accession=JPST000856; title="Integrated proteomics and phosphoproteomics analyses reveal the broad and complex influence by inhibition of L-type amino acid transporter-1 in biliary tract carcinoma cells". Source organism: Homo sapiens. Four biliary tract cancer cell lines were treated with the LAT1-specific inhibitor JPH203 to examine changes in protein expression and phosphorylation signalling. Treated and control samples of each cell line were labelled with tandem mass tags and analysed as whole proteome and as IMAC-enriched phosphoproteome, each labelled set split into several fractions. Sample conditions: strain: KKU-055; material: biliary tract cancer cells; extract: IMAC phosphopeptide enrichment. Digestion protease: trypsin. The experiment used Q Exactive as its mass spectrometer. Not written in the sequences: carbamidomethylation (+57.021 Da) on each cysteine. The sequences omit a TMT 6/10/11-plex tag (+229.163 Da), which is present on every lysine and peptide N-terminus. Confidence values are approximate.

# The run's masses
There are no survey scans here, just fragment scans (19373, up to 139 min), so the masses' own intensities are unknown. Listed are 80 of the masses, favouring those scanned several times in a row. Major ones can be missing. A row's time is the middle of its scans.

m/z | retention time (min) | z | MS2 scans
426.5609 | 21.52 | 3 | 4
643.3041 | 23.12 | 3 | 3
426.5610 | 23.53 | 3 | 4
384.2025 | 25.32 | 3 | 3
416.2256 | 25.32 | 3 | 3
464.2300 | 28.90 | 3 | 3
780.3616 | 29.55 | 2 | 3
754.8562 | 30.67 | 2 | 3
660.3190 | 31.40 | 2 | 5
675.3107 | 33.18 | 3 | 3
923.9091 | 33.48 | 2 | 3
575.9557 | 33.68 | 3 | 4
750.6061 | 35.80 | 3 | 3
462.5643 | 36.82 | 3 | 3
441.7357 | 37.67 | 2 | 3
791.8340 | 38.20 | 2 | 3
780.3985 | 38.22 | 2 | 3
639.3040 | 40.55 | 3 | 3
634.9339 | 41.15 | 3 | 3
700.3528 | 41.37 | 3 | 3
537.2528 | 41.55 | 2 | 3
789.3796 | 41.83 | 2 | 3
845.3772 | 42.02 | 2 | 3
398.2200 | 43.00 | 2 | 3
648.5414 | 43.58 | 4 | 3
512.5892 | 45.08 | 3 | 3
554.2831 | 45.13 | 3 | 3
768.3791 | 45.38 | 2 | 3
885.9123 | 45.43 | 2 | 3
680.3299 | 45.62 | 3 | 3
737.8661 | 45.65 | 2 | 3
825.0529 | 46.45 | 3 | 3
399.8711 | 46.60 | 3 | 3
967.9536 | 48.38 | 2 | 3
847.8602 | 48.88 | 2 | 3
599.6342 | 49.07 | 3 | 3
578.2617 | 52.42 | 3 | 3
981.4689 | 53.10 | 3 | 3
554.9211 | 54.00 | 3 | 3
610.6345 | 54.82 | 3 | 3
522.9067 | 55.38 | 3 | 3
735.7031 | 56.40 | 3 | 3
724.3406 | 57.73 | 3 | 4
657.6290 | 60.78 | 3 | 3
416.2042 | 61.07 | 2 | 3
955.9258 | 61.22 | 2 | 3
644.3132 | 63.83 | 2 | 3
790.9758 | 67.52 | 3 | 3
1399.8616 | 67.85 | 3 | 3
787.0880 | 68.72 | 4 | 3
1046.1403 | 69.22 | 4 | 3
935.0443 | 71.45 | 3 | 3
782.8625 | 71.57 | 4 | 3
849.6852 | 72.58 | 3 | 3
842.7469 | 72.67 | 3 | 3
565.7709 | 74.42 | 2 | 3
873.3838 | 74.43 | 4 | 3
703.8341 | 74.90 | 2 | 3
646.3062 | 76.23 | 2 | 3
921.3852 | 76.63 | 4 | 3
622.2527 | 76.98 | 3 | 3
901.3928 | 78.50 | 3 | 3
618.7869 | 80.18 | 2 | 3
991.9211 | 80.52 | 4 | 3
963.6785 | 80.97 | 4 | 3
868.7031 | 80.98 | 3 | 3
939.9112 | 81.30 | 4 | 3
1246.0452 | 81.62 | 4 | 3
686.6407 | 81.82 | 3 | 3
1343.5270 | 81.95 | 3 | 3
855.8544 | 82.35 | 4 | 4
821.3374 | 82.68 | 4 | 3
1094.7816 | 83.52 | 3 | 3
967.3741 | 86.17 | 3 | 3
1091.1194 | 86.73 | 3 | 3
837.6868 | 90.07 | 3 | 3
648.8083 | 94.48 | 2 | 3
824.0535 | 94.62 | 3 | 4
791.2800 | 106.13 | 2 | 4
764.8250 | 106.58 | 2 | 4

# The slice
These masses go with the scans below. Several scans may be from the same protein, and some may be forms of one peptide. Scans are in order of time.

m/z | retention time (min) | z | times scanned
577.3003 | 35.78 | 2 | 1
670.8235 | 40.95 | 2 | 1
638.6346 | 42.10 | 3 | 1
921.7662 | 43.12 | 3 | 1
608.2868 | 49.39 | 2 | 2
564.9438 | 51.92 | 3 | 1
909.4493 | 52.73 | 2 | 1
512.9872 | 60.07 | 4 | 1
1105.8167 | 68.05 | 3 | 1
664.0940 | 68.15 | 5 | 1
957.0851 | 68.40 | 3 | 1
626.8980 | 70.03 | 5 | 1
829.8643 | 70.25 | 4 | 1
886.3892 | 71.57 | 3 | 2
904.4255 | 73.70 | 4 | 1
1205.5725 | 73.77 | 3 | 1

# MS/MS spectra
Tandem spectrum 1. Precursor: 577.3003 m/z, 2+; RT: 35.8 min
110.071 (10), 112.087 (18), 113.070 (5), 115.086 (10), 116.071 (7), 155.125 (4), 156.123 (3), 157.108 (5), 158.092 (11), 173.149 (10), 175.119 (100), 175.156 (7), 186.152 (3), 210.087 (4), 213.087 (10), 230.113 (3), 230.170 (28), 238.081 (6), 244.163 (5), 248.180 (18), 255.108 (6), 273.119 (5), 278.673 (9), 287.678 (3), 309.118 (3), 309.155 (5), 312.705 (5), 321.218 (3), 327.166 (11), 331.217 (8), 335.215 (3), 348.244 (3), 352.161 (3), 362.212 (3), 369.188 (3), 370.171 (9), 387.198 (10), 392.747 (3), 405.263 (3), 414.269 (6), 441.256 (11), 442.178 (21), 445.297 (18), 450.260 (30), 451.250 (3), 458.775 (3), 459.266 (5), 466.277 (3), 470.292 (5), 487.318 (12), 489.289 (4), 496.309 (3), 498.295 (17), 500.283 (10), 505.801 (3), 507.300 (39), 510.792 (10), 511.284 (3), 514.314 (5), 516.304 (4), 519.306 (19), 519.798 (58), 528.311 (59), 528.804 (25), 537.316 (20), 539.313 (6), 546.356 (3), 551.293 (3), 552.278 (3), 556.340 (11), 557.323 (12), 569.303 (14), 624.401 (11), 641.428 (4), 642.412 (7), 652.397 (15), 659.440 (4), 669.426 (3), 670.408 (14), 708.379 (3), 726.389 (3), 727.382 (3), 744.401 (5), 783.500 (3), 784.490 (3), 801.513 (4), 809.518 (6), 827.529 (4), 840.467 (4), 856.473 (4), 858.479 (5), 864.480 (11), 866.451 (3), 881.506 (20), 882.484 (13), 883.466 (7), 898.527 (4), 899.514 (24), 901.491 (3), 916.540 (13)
Marked peaks: {"y1 +R": 175.119, "y3 +PD": 387.198, "y4 +L": 500.283, "b1 +T": 331.217, "b2 +R": 487.318, "y1-H2O": 157.108, "y1-NH3": 158.092, "y2-NH3": 273.119, "y3-H2O": 369.188, "y3-NH3": 370.171, "y5-H3PO4": 569.303, "b2-NH3": 470.292, "b3-H3PO4": 556.340, "b4-H3PO4": 669.426, "b4-H3PO4^2+": 335.215, "b6-H3PO4": 881.506, "b6-H3PO4^2+": 441.256, "p-H3PO4^2+": 528.311, "imm(R-NH3)": 112.087, "cleaved tag": 230.170}
Likeliest peptide: TRS(ph)LPDR, 99%
From: Dematin (DMTN, Q08495)

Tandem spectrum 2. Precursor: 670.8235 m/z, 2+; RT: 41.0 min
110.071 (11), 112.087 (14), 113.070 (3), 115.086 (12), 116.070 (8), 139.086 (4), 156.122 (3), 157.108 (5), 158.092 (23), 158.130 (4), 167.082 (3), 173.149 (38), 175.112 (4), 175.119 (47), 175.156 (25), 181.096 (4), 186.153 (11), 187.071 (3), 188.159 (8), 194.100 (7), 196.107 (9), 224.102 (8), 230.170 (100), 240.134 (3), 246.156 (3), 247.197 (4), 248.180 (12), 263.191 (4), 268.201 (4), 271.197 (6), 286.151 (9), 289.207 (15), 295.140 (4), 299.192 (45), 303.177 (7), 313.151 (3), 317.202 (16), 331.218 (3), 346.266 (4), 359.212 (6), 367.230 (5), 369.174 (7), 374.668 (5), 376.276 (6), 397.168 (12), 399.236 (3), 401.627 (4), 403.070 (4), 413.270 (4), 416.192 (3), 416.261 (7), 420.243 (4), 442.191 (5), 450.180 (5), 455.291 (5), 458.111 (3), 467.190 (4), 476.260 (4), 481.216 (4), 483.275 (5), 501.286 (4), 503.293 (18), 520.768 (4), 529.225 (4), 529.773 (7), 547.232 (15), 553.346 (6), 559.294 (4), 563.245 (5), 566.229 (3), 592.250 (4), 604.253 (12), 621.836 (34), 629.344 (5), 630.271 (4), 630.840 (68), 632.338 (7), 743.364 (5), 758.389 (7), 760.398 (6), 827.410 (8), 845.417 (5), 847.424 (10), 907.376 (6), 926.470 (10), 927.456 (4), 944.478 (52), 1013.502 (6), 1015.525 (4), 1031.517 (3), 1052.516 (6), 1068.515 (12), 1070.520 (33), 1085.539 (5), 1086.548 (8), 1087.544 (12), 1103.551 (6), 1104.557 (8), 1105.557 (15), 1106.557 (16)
Marked peaks: {"y1 +R": 175.119, "y2 +A": 246.156, "y3 +G": 303.177, "y4 +I": 416.261, "y5 +S": 503.293, "y6 +E": 632.338, "y7 +Q": 760.398, "y8 +S": 847.424, "y9 +P": 944.478, "b1 +S(ph)": 397.168, "y1-H2O": 157.108, "y1-NH3": 158.092, "y3-NH3": 286.151, "y4-NH3": 399.236, "y7-NH3": 743.364, "y9-H2O": 926.470, "y9-NH3": 927.456, "b3-H3PO4": 483.275, "b3-H2O": 563.245, "b6-H3PO4": 827.410, "b6-H2O": 907.376, "a1": 369.174, "p-H3PO4^2+": 621.836, "internal PSQ-H2O": 295.140, "internal PSQ": 313.151, "internal PSQE": 442.191, "internal PSQES": 529.225, "imm(R-NH3)": 112.087, "cleaved tag": 230.170}
Likeliest peptide: S(ph)PSQESIGAR, 99%
From: Caskin-2 (CASKIN2, Q8WXE0)

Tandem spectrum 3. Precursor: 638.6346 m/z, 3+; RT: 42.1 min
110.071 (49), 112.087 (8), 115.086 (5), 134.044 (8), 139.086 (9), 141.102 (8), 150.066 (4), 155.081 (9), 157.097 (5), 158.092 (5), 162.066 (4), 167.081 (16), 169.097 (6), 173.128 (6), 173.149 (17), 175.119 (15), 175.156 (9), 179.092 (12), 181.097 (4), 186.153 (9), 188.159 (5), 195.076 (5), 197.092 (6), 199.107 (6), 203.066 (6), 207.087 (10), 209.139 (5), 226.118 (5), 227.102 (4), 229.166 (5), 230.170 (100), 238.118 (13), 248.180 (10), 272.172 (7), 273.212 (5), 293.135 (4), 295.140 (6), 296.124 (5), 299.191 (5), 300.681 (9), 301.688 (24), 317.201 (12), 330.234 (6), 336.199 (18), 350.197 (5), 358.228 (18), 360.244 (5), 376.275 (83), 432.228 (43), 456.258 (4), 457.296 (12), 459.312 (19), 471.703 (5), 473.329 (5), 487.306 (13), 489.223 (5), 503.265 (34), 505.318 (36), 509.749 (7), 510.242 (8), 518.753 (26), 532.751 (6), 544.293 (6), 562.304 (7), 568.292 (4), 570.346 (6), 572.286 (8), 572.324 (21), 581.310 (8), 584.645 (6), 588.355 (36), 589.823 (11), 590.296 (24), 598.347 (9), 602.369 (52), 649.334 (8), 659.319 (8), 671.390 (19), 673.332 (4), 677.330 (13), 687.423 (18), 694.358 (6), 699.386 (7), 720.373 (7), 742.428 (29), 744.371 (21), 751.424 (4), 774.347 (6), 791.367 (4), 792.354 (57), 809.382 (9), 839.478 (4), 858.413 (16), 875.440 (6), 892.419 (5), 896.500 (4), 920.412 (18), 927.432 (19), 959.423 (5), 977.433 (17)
Marked peaks: {"y1 +K": 376.275, "y2 +E": 505.318, "y3 +P": 602.369, "y3^2+": 301.688, "b1 +S": 317.201, "b2 +D": 432.228, "b3 +A": 503.265, "b4 +S": 590.296, "b5 +S": 677.330, "b6 +D": 792.354, "b7 +Q": 920.412, "b8 +G": 977.433, "y2-H2O": 487.306, "y4-H3PO4": 671.390, "y4-H3PO4^2+": 336.199, "y5-H3PO4": 742.428, "y6-H3PO4": 839.478, "y7-H3PO4": 896.500, "b4-H2O": 572.286, "b5-H2O": 659.319, "b6-H2O": 774.347, "b8-H2O": 959.423, "a4": 562.304, "a5": 649.334, "a7": 892.419, "internal GPA": 226.118, "cleaved tag": 230.170}
Likeliest peptide: SDASSDQGPAS(ph)PEK, 99%
From: Bridge-like lipid transfer protein family member 3A (BLTP3A, Q6BDS2)

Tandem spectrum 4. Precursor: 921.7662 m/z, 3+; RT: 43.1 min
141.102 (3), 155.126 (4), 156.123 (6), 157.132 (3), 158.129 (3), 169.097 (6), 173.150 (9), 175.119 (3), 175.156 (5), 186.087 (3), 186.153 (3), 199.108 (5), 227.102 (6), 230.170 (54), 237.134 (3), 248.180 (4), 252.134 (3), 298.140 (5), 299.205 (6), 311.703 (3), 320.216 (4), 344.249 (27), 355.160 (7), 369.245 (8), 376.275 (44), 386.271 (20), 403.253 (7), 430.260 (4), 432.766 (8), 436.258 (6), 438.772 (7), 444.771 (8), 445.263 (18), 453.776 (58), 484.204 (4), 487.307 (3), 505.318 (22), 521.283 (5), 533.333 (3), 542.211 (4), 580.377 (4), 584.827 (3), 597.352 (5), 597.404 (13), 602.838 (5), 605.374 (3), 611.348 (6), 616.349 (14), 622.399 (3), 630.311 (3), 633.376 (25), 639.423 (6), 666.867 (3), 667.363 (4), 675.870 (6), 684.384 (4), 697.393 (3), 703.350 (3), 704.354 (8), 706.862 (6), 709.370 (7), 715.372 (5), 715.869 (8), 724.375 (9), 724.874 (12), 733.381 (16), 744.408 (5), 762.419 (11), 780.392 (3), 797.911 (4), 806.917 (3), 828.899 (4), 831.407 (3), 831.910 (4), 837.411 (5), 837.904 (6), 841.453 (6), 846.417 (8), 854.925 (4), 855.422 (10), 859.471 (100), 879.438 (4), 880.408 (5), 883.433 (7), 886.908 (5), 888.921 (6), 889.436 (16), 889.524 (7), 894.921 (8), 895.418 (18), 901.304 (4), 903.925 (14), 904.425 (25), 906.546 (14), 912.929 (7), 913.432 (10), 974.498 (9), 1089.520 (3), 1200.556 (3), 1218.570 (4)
Marked peaks: {"y1 +K": 376.275, "y2 +E": 505.318, "y3 +Q": 633.376, "y4 +E": 762.419, "y5 +P": 859.471, "y6 +D": 974.498, "y7 +D": 1089.520, "y8 +E": 1218.570, "b1 +R": 386.271, "b3 +PR": 639.423, "b3^2+": 320.216, "y2-H2O": 487.307, "y3-NH3": 616.349, "y4-H2O": 744.408, "y5-H2O": 841.453, "y8-H2O": 1200.556, "b3-NH3": 622.399, "b3-NH3^2+": 311.703, "b5-H2O^2+": 403.253, "b6-H3PO4": 906.546, "b6-H3PO4^2+": 453.776, "b10-H3PO4^2+": 666.867, "b11-H3PO4^2+": 724.375, "b13-H3PO4^2+": 846.417, "b14-H3PO4^2+": 903.925, "internal PA-CO": 141.102, "internal PA": 169.097, "internal PE-CO": 199.108, "internal PE": 227.102, "internal PAE": 298.140, "internal PEQ": 355.160, "internal PEQE": 484.204, "internal PAEED": 542.211, "cleaved tag": 230.170, "b10-H3PO4^2+ isotope": 667.363, "b11-H3PO4^2+ isotope": 724.874, "b14-H3PO4^2+ isotope": 904.425}
Likeliest peptide: RPRPST(ph)PAEEDEDDPEQEK, 50%; else RPRPS(ph)TPAEEDEDDPEQEK, 45%
From: Histone-lysine N-methyltransferase SETD1A (SETD1A, O15047)

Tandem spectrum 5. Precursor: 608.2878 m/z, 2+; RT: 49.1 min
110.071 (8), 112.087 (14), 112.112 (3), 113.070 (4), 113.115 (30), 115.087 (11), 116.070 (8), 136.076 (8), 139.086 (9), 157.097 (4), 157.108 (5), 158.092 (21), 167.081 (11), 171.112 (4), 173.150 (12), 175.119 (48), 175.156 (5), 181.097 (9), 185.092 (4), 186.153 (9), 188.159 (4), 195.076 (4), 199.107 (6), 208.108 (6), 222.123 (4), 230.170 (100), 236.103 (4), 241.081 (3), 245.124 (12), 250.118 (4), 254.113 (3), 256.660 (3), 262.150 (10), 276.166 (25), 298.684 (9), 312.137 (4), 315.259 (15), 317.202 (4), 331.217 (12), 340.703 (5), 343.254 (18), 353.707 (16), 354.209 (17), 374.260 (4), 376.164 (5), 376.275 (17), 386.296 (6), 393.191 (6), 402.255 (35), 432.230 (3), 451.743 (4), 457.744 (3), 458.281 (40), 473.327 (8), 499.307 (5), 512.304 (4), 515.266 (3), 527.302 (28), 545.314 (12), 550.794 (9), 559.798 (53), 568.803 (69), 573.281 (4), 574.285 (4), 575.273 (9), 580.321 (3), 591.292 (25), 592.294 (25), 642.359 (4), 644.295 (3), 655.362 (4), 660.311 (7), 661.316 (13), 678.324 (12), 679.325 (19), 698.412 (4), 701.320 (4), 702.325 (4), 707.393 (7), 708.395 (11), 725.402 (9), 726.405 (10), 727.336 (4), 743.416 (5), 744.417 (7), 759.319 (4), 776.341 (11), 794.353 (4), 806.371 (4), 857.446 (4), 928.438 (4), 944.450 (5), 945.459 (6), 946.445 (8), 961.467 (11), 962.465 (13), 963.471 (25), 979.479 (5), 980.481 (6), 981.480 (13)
Marked peaks: {"y1 +R": 175.119, "y2 +S": 262.150, "y3 +M": 393.191, "y5 +PT": 591.292, "b1 +L": 343.254, "b2 +D": 458.281, "y1-H2O": 157.108, "y1-NH3": 158.092, "y2-NH3": 245.124, "y3-NH3": 376.164, "y5-H2O": 573.281, "y6-H3PO4": 660.311, "b3-H3PO4": 527.302, "b5-H3PO4": 725.402, "a1": 315.259, "imm(R-NH3)": 112.087, "cleaved tag": 230.170}
Likeliest peptide: LDS(ph)PTMSR, 95%
From: Sodium/hydrogen exchanger 1 (SLC9A1, P19634)

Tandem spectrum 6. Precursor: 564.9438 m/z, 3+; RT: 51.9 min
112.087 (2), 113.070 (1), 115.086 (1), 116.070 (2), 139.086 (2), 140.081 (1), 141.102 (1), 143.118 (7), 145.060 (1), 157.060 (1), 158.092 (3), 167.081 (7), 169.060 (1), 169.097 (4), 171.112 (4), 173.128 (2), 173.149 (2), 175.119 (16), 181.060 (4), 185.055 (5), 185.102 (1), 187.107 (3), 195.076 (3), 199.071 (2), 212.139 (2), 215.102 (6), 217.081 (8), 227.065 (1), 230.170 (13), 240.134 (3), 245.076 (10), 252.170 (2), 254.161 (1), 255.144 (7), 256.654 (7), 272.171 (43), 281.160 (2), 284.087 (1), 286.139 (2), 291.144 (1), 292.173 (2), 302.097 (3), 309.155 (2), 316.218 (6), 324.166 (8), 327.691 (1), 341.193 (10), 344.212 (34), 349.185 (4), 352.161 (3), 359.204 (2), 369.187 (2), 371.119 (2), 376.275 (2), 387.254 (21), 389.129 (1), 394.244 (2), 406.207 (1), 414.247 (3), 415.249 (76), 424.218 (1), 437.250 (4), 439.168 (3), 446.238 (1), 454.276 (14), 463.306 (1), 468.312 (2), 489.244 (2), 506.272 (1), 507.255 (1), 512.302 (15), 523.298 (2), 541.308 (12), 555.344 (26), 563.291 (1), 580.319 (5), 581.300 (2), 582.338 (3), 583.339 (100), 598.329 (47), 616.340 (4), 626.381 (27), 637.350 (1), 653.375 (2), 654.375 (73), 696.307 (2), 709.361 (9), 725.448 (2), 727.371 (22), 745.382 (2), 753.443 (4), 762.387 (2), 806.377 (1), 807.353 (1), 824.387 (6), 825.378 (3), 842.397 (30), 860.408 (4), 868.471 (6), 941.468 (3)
Marked peaks: {"y1 +R": 175.119, "y2 +P": 272.171, "y3 +S(ph)": 439.168, "y6 +GSI": 696.307, "b1 +N": 344.212, "b2 +A": 415.249, "b3 +P": 512.302, "b4 +A": 583.339, "b5 +A": 654.375, "b6 +V": 753.443, "b7 +D": 868.471, "y1-NH3": 158.092, "y2-H2O": 254.161, "y2-NH3": 255.144, "y3-H3PO4": 341.193, "y4-H3PO4": 454.276, "y5-H3PO4": 541.308, "y6-H3PO4": 598.329, "y7-H3PO4": 727.371, "y8-H3PO4": 842.397, "y9-H3PO4": 941.468, "b5-NH3": 637.350, "a1": 316.218, "a2": 387.254, "a4": 555.344, "a5": 626.381, "a6": 725.448, "internal AP-CO": 141.102, "internal AV-CO": 143.118, "internal GS": 145.060, "internal AP": 169.097, "internal AV": 171.112, "internal VD-CO": 187.107, "internal VD": 215.102, "internal DE-CO": 217.081, "internal DE-H2O": 227.065, "internal APA": 240.134, "internal DE": 245.076, "internal DEG-H2O": 284.087, "internal AVD": 286.139, "internal DEG": 302.097, "internal DEGS": 389.129, "imm(R-NH3)": 112.087, "cleaved tag": 230.170}
Likeliest peptide: NAPAAVDEGSIS(ph)PR, 99%
From: DNA excision repair protein ERCC-5 (ERCC5, P28715)

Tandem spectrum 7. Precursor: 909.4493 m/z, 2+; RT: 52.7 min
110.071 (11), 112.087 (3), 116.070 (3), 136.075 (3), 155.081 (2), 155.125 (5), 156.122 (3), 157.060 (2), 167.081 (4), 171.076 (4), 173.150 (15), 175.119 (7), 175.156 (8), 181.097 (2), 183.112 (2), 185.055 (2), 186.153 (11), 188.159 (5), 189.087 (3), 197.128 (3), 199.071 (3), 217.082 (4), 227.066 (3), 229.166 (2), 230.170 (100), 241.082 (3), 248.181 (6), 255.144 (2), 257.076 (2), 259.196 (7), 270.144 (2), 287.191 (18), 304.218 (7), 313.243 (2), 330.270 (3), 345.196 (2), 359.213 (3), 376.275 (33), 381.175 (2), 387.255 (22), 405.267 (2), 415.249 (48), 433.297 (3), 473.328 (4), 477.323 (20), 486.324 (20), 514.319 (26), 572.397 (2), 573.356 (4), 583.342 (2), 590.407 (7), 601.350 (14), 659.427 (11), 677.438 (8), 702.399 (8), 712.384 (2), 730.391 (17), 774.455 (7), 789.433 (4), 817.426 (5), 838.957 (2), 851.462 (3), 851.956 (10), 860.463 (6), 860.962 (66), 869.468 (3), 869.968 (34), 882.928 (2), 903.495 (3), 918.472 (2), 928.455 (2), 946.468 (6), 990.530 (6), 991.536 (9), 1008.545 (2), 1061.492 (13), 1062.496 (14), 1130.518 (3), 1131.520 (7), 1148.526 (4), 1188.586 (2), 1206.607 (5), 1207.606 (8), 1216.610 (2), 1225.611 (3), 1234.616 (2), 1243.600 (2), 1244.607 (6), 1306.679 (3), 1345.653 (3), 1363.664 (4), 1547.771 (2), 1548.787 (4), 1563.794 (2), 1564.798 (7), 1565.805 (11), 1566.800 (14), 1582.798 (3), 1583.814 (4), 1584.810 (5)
Marked peaks: {"y1 +K": 376.275, "y2 +T": 477.323, "y3 +I": 590.407, "b1 +G": 287.191, "b2 +Q": 415.249, "b3 +V": 514.319, "b4 +S": 601.350, "b5 +E": 730.391, "b6 +S": 817.426, "b7 +E": 946.468, "b8 +D": 1061.492, "y3-H2O": 572.397, "y4-H3PO4": 659.427, "y5-H3PO4": 774.455, "y6-H3PO4": 903.495, "y7-H3PO4": 990.530, "y9-H3PO4": 1206.607, "b4-H2O": 583.342, "b5-H2O": 712.384, "b7-H2O": 928.455, "b9-H3PO4": 1130.518, "b10-H3PO4": 1243.600, "a1": 259.196, "a2": 387.255, "a3": 486.324, "a4": 573.356, "a5": 702.399, "a6": 789.433, "a7": 918.472, "p-H3PO4^2+": 860.463, "cleaved tag": 230.170, "b8 isotope": 1062.496}
Likeliest peptide: GQVSESEDS(ph)ITK, 99%
From: Chromosome-associated kinesin KIF4A (KIF4A, O95239)

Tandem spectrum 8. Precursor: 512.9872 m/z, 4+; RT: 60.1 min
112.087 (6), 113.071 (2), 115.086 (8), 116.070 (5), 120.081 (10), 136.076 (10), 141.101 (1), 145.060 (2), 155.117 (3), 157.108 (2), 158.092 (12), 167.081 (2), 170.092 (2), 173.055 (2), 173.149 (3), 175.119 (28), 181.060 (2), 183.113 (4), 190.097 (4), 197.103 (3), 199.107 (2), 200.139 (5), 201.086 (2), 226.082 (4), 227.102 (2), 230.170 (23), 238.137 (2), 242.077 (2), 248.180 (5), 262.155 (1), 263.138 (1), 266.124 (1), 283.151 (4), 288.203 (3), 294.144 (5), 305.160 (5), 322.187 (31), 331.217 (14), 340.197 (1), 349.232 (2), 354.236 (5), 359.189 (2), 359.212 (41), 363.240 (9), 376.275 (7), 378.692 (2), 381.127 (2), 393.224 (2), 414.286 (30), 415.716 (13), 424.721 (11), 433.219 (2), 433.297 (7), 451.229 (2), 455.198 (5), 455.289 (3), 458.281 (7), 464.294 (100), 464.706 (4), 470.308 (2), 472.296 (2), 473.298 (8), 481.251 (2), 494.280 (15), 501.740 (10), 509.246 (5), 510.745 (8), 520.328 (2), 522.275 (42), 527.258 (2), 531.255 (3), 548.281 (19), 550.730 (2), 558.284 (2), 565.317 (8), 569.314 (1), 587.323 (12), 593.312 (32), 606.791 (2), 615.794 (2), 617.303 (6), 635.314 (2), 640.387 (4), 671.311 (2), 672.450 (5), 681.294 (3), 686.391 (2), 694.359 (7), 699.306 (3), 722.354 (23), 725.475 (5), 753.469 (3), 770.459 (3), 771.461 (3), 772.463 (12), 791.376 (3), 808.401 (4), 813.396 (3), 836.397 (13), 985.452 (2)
Marked peaks: {"y1 +R": 175.119, "y2 +F": 322.187, "y3 +E": 451.229, "y4 +P": 548.281, "y7^2+ +GRS(ph)": 464.706, "y9^2+ +GD": 550.730, "b1 +E": 359.212, "b2 +Y": 522.275, "b3 +A": 593.312, "b4 +E": 722.354, "b5 +N": 836.397, "y1-H2O": 157.108, "y1-NH3": 158.092, "y2-NH3": 305.160, "y3-H2O": 433.219, "y4-NH3": 531.255, "y5-H3PO4": 617.303, "y7-H3PO4^2+": 415.716, "y9-H3PO4^2+": 501.740, "y10-H3PO4^2+": 558.284, "a1": 331.217, "a2": 494.280, "a3": 565.317, "a4": 694.359, "a5": 808.401, "internal GD-CO": 145.060, "internal GD": 173.055, "internal PE-CO": 199.107, "internal AE": 201.086, "internal PE": 227.102, "internal GRS(ph)": 381.127, "imm(R-NH3)": 112.087, "imm(F)": 120.081, "imm(Y)": 136.076, "cleaved tag": 230.170}
Likeliest peptide: EYAENIGDGRS(ph)PEFR, 99%
From: Beta-catenin-like protein 1 (CTNNBL1, Q8WYA6)

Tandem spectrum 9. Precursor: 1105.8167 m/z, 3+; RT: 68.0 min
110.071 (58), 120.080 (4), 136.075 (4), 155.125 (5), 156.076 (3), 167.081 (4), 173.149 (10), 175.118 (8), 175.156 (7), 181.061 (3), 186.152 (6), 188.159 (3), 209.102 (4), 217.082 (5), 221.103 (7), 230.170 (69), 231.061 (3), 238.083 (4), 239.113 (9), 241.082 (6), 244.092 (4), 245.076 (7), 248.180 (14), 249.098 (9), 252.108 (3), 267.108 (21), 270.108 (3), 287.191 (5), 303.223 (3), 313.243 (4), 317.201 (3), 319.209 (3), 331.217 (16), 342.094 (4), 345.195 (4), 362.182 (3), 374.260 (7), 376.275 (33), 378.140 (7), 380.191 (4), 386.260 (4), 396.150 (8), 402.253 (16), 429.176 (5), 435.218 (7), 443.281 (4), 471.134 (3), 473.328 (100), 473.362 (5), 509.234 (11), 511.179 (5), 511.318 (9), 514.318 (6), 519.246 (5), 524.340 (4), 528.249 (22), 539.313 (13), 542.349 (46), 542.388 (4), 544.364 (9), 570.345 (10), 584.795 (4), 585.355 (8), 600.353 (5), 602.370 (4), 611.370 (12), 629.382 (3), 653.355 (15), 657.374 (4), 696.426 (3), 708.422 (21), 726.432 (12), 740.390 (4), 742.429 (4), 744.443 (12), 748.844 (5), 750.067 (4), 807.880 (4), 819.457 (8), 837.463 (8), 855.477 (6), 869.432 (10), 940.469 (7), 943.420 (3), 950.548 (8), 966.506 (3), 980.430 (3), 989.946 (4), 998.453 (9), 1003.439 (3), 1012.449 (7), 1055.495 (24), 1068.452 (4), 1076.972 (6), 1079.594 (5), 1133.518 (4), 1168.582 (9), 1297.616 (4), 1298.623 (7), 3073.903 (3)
Marked peaks: {"y1 +K": 376.275, "y2 +P": 473.328, "b1 +T": 331.217, "b2 +A": 402.253, "b3 +H": 539.313, "b4 +N": 653.355, "b5 +S": 740.390, "b6 +E": 869.432, "b6^2+": 435.218, "b7 +A": 940.469, "b8 +D": 1055.495, "b8^2+": 528.249, "b9 +L": 1168.582, "b9^2+": 584.795, "b10 +E": 1297.616, "y3-H3PO4": 542.349, "y4-H3PO4": 629.382, "y5-H3PO4": 726.432, "y6-H3PO4": 855.477, "b5-NH3^2+": 362.182, "b8-H2O^2+": 519.246, "b15-H3PO4^2+": 943.420, "a1": 303.223, "a2": 374.260, "a3": 511.318, "internal AH": 209.102, "internal SE": 217.082, "internal EH-CO": 239.113, "internal NE": 244.092, "internal EH-H2O": 249.098, "internal HN": 252.108, "internal EH": 267.108, "internal EHE-H2O": 378.140, "internal HEL": 380.191, "internal EHE": 396.150, "internal EHEL": 509.234, "imm(H)": 110.071, "imm(F)": 120.080, "cleaved tag": 230.170, "b10 isotope": 1298.623}
Likeliest peptide: TAHNSEADLEES(ph)FNEHELEPSS(ph)PK, 95%
From: PHD finger protein 6 (PHF6, Q8IWS0)

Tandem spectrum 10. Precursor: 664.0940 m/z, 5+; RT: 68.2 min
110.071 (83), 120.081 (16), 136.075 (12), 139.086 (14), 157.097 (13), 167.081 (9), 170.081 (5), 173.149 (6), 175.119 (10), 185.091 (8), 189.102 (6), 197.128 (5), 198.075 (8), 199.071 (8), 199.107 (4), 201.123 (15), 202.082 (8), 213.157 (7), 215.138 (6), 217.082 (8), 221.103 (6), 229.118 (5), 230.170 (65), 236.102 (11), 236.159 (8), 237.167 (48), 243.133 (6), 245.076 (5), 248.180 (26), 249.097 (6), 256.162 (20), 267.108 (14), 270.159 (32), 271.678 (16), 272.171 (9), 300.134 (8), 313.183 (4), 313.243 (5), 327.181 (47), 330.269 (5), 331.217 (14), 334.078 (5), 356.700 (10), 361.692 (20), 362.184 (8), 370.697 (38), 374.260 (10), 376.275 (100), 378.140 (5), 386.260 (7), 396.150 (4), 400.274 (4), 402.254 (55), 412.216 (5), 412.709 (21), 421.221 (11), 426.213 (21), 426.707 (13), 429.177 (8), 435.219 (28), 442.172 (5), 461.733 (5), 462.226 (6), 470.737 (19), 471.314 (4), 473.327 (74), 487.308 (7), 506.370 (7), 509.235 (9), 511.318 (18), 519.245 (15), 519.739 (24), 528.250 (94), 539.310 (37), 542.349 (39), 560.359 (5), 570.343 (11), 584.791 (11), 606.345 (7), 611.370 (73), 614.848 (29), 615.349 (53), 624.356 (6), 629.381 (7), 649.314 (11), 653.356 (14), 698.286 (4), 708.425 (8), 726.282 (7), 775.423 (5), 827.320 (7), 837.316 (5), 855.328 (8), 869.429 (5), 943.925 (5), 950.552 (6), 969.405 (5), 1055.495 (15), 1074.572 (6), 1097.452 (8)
Marked peaks: {"y1 +K": 376.275, "y2 +P": 473.327, "y2^2+": 237.167, "y5^2+ +PSS(ph)": 412.709, "b1 +T": 331.217, "b2 +A": 402.254, "b3 +H": 539.310, "b3^2+": 270.159, "b4 +N": 653.356, "b4^2+": 327.181, "b5^2+ +S": 370.697, "b6 +E": 869.429, "b6^2+": 435.219, "b7^2+ +A": 470.737, "b8 +D": 1055.495, "b8^2+": 528.250, "b9^2+ +L": 584.791, "b10^2+ +E": 649.314, "y3-H3PO4": 542.349, "y3-H3PO4^2+": 271.678, "y4-H3PO4": 629.381, "b5-H2O^2+": 361.692, "b5-NH3^2+": 362.184, "b6-H2O^2+": 426.213, "b6-NH3^2+": 426.707, "b7-H2O^2+": 461.733, "b7-NH3^2+": 462.226, "b8-H2O^2+": 519.245, "b8-NH3^2+": 519.739, "a2": 374.260, "a3": 511.318, "internal PS-CO": 157.097, "internal PS-H2O": 167.081, "internal PS": 185.091, "internal SE-H2O": 199.071, "internal DL-CO": 201.123, "internal NS": 202.082, "internal LE-CO": 215.138, "internal SE": 217.082, "internal DL": 229.118, "internal LE": 243.133, "internal EH-H2O": 249.097, "internal EH": 267.108, "internal EHE-H2O": 378.140, "internal EHE": 396.150, "internal EHEL": 509.235, "imm(H)": 110.071, "imm(F)": 120.081, "cleaved tag": 230.170}
Likeliest peptide: TAHNSEADLEES(ph)FNEHELEPSS(ph)PK via the M+1 peak, 90%
From: PHD finger protein 6 (PHF6, Q8IWS0)

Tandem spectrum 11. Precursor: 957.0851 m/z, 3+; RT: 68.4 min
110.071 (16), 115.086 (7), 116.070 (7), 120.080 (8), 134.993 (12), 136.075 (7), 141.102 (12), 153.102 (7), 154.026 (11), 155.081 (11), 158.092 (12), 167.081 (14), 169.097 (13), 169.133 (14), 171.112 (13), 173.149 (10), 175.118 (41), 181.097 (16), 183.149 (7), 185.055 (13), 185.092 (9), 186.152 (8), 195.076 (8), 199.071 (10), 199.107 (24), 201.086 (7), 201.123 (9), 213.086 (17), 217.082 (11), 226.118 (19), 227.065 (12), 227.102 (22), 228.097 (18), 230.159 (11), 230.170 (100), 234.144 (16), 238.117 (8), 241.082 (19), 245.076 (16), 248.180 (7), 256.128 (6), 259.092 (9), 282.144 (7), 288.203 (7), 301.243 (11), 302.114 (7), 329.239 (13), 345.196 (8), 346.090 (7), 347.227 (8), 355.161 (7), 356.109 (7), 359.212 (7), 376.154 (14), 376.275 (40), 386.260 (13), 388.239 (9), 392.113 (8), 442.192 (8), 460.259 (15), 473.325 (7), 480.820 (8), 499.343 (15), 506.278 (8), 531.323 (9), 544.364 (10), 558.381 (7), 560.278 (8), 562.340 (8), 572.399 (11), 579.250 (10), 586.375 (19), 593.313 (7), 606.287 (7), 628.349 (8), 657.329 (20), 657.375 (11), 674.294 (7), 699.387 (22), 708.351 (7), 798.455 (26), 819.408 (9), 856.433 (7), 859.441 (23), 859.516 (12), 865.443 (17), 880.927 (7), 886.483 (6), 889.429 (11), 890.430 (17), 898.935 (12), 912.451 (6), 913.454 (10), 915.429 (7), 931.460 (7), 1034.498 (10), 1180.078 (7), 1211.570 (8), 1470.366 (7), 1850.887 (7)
Marked peaks: {"y1 +R": 175.118, "y2 +I": 288.203, "y5 +VGS": 531.323, "b1 +V": 329.239, "b2 +G": 386.260, "b3 +L": 499.343, "b4 +S": 586.375, "b6 +PD": 798.455, "y1-NH3": 158.092, "a1": 301.243, "a4": 558.381, "cleaved tag": 230.170}
Likeliest peptide: VGLSPDS(ph)PAGDRNSVGS(ph)EGS(ph)VGSIR, 40%; else VGLSPDS(ph)PAGDRNS(ph)VGSEGS(ph)VGSIR, 25%; else VGLSPDSPAGDRNS(ph)VGS(ph)EGS(ph)VGSIR, 10%; else VGLSPDS(ph)PAGDRNS(ph)VGS(ph)EGSVGSIR, 5%
From: Caskin-2 (CASKIN2, Q8WXE0)

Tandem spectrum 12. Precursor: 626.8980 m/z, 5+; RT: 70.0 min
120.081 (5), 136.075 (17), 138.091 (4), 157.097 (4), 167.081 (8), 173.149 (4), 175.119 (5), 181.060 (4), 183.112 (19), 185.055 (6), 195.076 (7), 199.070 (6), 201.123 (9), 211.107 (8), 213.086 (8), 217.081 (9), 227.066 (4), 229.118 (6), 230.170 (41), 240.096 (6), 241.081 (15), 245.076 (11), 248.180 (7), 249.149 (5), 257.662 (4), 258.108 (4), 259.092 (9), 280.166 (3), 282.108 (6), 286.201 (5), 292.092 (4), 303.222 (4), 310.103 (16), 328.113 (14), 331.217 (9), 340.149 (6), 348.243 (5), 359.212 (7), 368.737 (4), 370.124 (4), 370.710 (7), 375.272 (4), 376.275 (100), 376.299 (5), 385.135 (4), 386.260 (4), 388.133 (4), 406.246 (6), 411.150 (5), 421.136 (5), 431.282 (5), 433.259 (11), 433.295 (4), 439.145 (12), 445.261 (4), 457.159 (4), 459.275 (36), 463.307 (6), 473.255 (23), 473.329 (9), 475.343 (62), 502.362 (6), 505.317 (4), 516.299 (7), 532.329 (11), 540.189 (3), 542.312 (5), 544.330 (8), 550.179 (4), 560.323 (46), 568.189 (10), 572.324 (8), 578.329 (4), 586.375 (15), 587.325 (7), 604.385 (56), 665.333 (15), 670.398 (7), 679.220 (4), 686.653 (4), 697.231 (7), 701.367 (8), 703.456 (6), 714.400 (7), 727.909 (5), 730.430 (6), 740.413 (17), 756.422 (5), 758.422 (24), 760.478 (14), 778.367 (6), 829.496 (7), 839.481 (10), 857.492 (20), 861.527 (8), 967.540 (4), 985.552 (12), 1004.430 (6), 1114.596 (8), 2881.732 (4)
Marked peaks: {"y1 +K": 376.275, "y2 +V": 475.343, "y3 +E": 604.385, "y4 +V": 703.456, "y5 +G": 760.478, "y6 +T": 861.527, "b1 +T": 331.217, "b2 +Q": 459.275, "b3 +T": 560.323, "b5 +PT": 758.422, "b6 +V": 857.492, "b7 +Q": 985.552, "b8 +E": 1114.596, "y3-H2O": 586.375, "b3-H2O": 542.312, "b5-H2O": 740.413, "b6-H2O": 839.481, "b7-H2O": 967.540, "a1": 303.222, "a2": 431.282, "a3": 532.329, "a5": 730.430, "a6": 829.496, "internal GV": 157.097, "internal TV-H2O": 183.112, "internal TV": 201.123, "internal EV-H2O": 211.107, "internal DE-CO": 217.081, "internal DE-H2O": 227.066, "internal EV": 229.118, "internal QE-H2O": 240.096, "internal EE-H2O": 241.081, "internal DE": 245.076, "internal QE": 258.108, "internal EE": 259.092, "internal EEE-H2O": 370.124, "internal EEE": 388.133, "cleaved tag": 230.170}
Likeliest peptide: TQTPTVQEES(ph)EEEEVDETGVEVK, 98%
From: Nascent polypeptide-associated complex subunit alpha, muscle-specific form (NACA, E9PAV3) (or a close relative)

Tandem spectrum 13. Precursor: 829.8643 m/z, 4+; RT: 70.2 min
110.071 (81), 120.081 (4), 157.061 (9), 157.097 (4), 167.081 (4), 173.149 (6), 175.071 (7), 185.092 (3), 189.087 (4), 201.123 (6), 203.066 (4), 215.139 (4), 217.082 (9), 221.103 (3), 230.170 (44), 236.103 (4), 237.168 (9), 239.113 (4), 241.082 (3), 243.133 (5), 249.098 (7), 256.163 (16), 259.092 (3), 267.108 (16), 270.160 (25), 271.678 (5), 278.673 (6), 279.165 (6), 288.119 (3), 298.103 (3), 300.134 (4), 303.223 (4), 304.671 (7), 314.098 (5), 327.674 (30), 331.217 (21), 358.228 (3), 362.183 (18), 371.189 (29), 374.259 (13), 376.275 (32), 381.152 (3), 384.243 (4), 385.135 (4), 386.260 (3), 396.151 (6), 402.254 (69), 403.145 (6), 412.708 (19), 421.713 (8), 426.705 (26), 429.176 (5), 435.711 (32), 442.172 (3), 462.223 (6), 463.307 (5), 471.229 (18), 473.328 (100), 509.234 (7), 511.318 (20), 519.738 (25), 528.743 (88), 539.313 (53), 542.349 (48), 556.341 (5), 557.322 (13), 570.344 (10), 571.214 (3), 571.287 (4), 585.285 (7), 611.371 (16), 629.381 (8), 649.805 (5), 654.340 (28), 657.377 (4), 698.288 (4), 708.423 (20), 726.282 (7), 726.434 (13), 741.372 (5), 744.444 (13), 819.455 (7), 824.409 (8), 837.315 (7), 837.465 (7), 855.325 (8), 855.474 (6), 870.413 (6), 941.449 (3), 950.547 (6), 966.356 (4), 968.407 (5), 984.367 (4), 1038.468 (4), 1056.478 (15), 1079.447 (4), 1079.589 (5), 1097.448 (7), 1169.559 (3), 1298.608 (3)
Relative to scan 9, the neutral mass is about 1.00 Da heavier. The peaks in common include that scan's b1, b2, b3, y1 and y2. Shifted by that mass: scan 9's b4 to 654.340.
Marked peaks: {"y1 +K": 376.275, "y2 +P": 473.328, "y2^2+": 237.168, "y5 +PS(ph)S": 824.409, "y5^2+": 412.708, "b1 +T": 331.217, "b2 +A": 402.254, "b3 +H": 539.313, "b3^2+": 270.160, "b4 +N(deam)": 654.340, "b4^2+": 327.674, "y3-H2O": 542.349, "y3-H2O^2+": 271.678, "y4-H3PO4": 629.381, "y5-H3PO4": 726.434, "y6-H3PO4": 855.474, "b2-H2O": 384.243, "b5-H3PO4^2+": 362.183, "b6-H3PO4^2+": 426.705, "b7-H3PO4^2+": 462.223, "b8-H3PO4": 1038.468, "b8-H3PO4^2+": 519.738, "a1": 303.223, "a2": 374.259, "a3": 511.318, "internal SP-CO": 157.097, "internal SP-H2O": 167.081, "internal SP": 185.092, "internal ES-CO": 189.087, "internal LE-CO": 215.139, "internal ES": 217.082, "internal EH-CO": 239.113, "internal EE-H2O": 241.082, "internal LE": 243.133, "internal EH-H2O": 249.098, "internal EE": 259.092, "internal EH": 267.108, "internal NEH": 381.152, "internal EHE": 396.151, "internal EHEL": 509.234, "imm(H)": 110.071, "imm(F)": 120.081, "cleaved tag": 230.170}
Likeliest peptide: TAHN(deam)S(ph)EADLEESFNEHELEPS(ph)SPK, 80%
From: PHD finger protein 6 (PHF6, Q8IWS0), if the peptide is right

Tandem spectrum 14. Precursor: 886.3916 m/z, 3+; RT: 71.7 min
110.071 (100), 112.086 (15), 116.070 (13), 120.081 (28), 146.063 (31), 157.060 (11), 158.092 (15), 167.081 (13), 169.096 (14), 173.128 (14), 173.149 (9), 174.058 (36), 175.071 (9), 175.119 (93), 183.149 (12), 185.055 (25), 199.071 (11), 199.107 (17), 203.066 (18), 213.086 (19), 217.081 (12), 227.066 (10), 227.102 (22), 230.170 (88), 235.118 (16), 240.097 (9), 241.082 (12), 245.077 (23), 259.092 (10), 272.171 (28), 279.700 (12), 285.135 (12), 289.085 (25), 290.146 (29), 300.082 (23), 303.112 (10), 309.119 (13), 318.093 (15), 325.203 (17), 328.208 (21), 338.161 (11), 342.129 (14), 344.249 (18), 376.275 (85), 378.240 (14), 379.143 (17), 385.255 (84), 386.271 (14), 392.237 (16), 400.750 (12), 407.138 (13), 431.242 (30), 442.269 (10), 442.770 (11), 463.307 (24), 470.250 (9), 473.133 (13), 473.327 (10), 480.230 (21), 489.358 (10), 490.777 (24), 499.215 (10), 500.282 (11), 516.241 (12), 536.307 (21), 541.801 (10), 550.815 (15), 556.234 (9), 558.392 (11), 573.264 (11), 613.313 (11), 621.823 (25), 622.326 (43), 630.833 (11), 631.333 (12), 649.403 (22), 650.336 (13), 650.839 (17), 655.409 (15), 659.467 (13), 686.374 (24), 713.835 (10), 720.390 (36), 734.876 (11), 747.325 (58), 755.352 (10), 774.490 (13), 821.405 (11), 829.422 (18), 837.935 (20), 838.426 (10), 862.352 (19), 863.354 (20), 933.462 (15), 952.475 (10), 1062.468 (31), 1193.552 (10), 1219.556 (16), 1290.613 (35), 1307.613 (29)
Marked peaks: {"y1 +R": 175.119, "y2 +D": 290.146, "y4 +PE": 516.241, "y5 +G": 573.264, "y7 +SS": 747.325, "y8 +D": 862.352, "y10 +SL": 1062.468, "b1 +R": 386.271, "y1-NH3": 158.092, "y4-NH3": 499.215, "y5-NH3": 556.234, "b4-H3PO4": 655.409, "b4-H3PO4^2+": 328.208, "b5-H3PO4^2+": 392.237, "a3": 558.392, "imm(R-NH3)": 112.086, "imm(F)": 120.081, "cleaved tag": 230.170, "y8 isotope": 863.354}
Likeliest peptide: RTVS(ph)QQS(ph)FDGVSLDSSGPEDR via the M+1 peak, 40%; else RTVS(ph)QQSFDGVS(ph)LDSSGPEDR via the M+1 peak, 35%
From: Bridge-like lipid transfer protein family member 3A (BLTP3A, Q6BDS2), if the peptide is right

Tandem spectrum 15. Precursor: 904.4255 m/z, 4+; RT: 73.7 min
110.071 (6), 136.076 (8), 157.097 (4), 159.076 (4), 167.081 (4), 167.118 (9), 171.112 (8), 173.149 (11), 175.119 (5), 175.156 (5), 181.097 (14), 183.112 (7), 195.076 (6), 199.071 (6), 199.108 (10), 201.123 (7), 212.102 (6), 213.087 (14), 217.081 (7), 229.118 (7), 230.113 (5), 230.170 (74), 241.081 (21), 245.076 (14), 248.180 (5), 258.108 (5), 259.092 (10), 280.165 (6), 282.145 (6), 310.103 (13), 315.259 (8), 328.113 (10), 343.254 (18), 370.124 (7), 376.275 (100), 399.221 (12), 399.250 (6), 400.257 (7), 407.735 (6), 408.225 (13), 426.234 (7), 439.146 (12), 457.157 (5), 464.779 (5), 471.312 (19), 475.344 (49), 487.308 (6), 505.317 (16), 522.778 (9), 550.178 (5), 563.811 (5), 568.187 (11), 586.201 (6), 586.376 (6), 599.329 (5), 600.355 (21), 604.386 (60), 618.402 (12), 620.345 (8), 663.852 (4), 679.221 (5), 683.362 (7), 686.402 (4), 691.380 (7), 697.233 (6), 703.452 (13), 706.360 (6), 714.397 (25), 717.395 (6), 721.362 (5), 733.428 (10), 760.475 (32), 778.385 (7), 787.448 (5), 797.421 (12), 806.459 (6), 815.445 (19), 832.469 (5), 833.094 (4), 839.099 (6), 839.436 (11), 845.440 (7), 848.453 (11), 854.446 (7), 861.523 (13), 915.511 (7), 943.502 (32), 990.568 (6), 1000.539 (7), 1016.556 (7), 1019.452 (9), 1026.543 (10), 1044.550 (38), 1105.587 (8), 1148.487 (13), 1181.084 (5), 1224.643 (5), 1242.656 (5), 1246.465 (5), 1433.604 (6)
Compared with scan 12, this peptide measures about 484.22 Da heavier. The peaks in common include that scan's y1, y2, y3, y4, y5 and y6. Shifted by that mass: scan 12's b1 to 815.445 (b5 here), b2 to 943.502 (b6 here), b3 to 1044.550 (b7 here), b5 to 1242.656 (b9 here).
Marked peaks: {"y1 +K": 376.275, "y2 +V": 475.344, "y3 +E": 604.386, "y4 +V": 703.452, "y5 +G": 760.475, "y6 +T": 861.523, "y7 +E": 990.568, "y8 +D": 1105.587, "b1 +I": 343.254, "b2 +Q": 471.312, "b3 +E": 600.355, "b4 +N": 714.397, "b5 +T": 815.445, "b6 +Q": 943.502, "b7 +T": 1044.550, "b9 +PT": 1242.656, "y3-H2O": 586.376, "b7-H2O": 1026.543, "b9-H2O": 1224.643, "a1": 315.259, "a4": 686.402, "a5": 787.448, "a6": 915.511, "a7": 1016.556, "internal GV": 157.097, "internal TG": 159.076, "internal TP-CO": 171.112, "internal TP-H2O": 181.097, "internal TV-H2O": 183.112, "internal TP": 199.108, "internal TV": 201.123, "internal TQ-H2O": 212.102, "internal DE-CO": 217.081, "internal EV": 229.118, "internal TQ": 230.113, "internal EE-H2O": 241.081, "internal DE": 245.076, "internal QE": 258.108, "internal EE": 259.092, "internal TPTV": 399.221, "internal PTVQ": 426.234, "cleaved tag": 230.170}
Likeliest peptide: IQENTQTPTVQEES(ph)EEEEVDETGVEVK, 85%; else IQENTQTPT(ph)VQEESEEEEVDETGVEVK, 10%
From: Nascent polypeptide-associated complex subunit alpha, muscle-specific form (NACA, E9PAV3) (or a close relative)

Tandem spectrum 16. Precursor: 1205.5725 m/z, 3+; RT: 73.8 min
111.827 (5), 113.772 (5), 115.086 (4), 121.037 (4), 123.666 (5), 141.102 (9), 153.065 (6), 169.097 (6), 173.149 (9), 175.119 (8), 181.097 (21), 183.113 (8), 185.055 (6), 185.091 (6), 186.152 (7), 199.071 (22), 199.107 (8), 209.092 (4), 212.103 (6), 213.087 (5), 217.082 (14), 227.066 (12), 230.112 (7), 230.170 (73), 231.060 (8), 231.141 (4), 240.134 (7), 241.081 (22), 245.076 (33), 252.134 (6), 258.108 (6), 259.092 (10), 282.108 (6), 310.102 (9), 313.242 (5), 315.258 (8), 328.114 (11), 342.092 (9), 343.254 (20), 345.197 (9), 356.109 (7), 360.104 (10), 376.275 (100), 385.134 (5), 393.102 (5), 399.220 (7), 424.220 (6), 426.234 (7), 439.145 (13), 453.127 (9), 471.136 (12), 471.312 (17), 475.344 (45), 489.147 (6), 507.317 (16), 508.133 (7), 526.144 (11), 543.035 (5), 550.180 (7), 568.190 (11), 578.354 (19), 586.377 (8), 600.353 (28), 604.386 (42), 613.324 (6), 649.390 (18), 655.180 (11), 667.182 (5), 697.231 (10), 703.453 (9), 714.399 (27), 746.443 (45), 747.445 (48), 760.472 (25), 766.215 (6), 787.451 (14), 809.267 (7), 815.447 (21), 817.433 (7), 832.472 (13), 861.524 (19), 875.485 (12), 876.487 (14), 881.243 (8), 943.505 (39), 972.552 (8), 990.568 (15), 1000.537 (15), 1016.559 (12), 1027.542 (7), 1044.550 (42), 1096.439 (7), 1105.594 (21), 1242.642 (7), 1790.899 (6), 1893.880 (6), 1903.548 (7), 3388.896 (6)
Same neutral mass as scan 15, in a different charge state and at about the same time. The peaks in common include scan 15's y1, y2, y3, y4, y5, y6, y7 and y8.
Marked peaks: {"y1 +K": 376.275, "y2 +V": 475.344, "y3 +E": 604.386, "y4 +V": 703.453, "y5 +G": 760.472, "y6 +T": 861.524, "y7 +E": 990.568, "y8 +D": 1105.594, "b1 +I": 343.254, "b2 +Q": 471.312, "b3 +E": 600.353, "b4 +N": 714.399, "b5 +T": 815.447, "b6 +Q": 943.505, "b7 +T": 1044.550, "b9 +PT": 1242.642, "y3-H2O": 586.377, "y7-H2O": 972.552, "a1": 315.258, "a5": 787.451, "a7": 1016.559, "internal PTVQ": 426.234, "cleaved tag": 230.170}
Likeliest peptide: IQENTQTPTVQEES(ph)EEEEVDETGVEVK, 85%; else IQENTQTPT(ph)VQEESEEEEVDETGVEVK, 15%
From: Nascent polypeptide-associated complex subunit alpha, muscle-specific form (NACA, E9PAV3) (or a close relative)

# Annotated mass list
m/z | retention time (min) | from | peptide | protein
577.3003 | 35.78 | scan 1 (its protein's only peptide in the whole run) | TRS(ph)LPDR | DMTN (rests on one peptide)
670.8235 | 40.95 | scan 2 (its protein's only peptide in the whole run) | S(ph)PSQESIGAR | CASKIN2 (rests on one peptide)
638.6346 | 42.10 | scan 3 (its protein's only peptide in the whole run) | SDASSDQGPAS(ph)PEK | BLTP3A (rests on one peptide)
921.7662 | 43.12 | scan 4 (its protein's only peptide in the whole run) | RPRPST(ph)PAEEDEDDPEQEK (site uncertain) | SETD1A (rests on one peptide)
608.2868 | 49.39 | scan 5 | LDS(ph)PTMSR | SLC9A1
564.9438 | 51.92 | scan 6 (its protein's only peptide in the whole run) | NAPAAVDEGSIS(ph)PR | ERCC5 (rests on one peptide)
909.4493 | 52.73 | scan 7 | GQVSESEDS(ph)ITK | KIF4A
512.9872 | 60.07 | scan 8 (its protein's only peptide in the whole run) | EYAENIGDGRS(ph)PEFR | CTNNBL1 (rests on one peptide)
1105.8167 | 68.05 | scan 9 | TAHNSEADLEES(ph)FNEHELEPSS(ph)PK | PHF6
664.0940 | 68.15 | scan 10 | TAHNSEADLEES(ph)FNEHELEPSS(ph)PK via the M+1 peak | PHF6
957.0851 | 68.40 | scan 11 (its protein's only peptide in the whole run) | VGLSPDS(ph)PAGDRNSVGS(ph)EGS(ph)VGSIR (site uncertain) | CASKIN2 (rests on one peptide)
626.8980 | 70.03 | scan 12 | TQTPTVQEES(ph)EEEEVDETGVEVK | NACA (or a close relative)
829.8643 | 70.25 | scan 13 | TAHN(deam)S(ph)EADLEESFNEHELEPS(ph)SPK (uncertain) | PHF6, if the peptide is right
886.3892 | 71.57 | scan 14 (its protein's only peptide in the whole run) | RTVS(ph)QQS(ph)FDGVSLDSSGPEDR via the M+1 peak (only a guess) | BLTP3A, if the peptide is right (rests on one peptide)
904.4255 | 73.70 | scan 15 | IQENTQTPTVQEES(ph)EEEEVDETGVEVK (site uncertain) | NACA (or a close relative)
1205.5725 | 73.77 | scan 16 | IQENTQTPTVQEES(ph)EEEEVDETGVEVK (site uncertain) | NACA (or a close relative)

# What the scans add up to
- Scans 2 and 11: 2 peptides of Caskin-2 (CASKIN2, Q8WXE0). These scans cover residues 390-414 and 695-704 of its 1202 residues.
- Scans 12, 15 and 16: 2 peptides of Nascent polypeptide-associated complex subunit alpha, muscle-specific form (NACA, E9PAV3). These scans cover residues 2016-2042 of its 2078 residues. Each could also come from a close relative.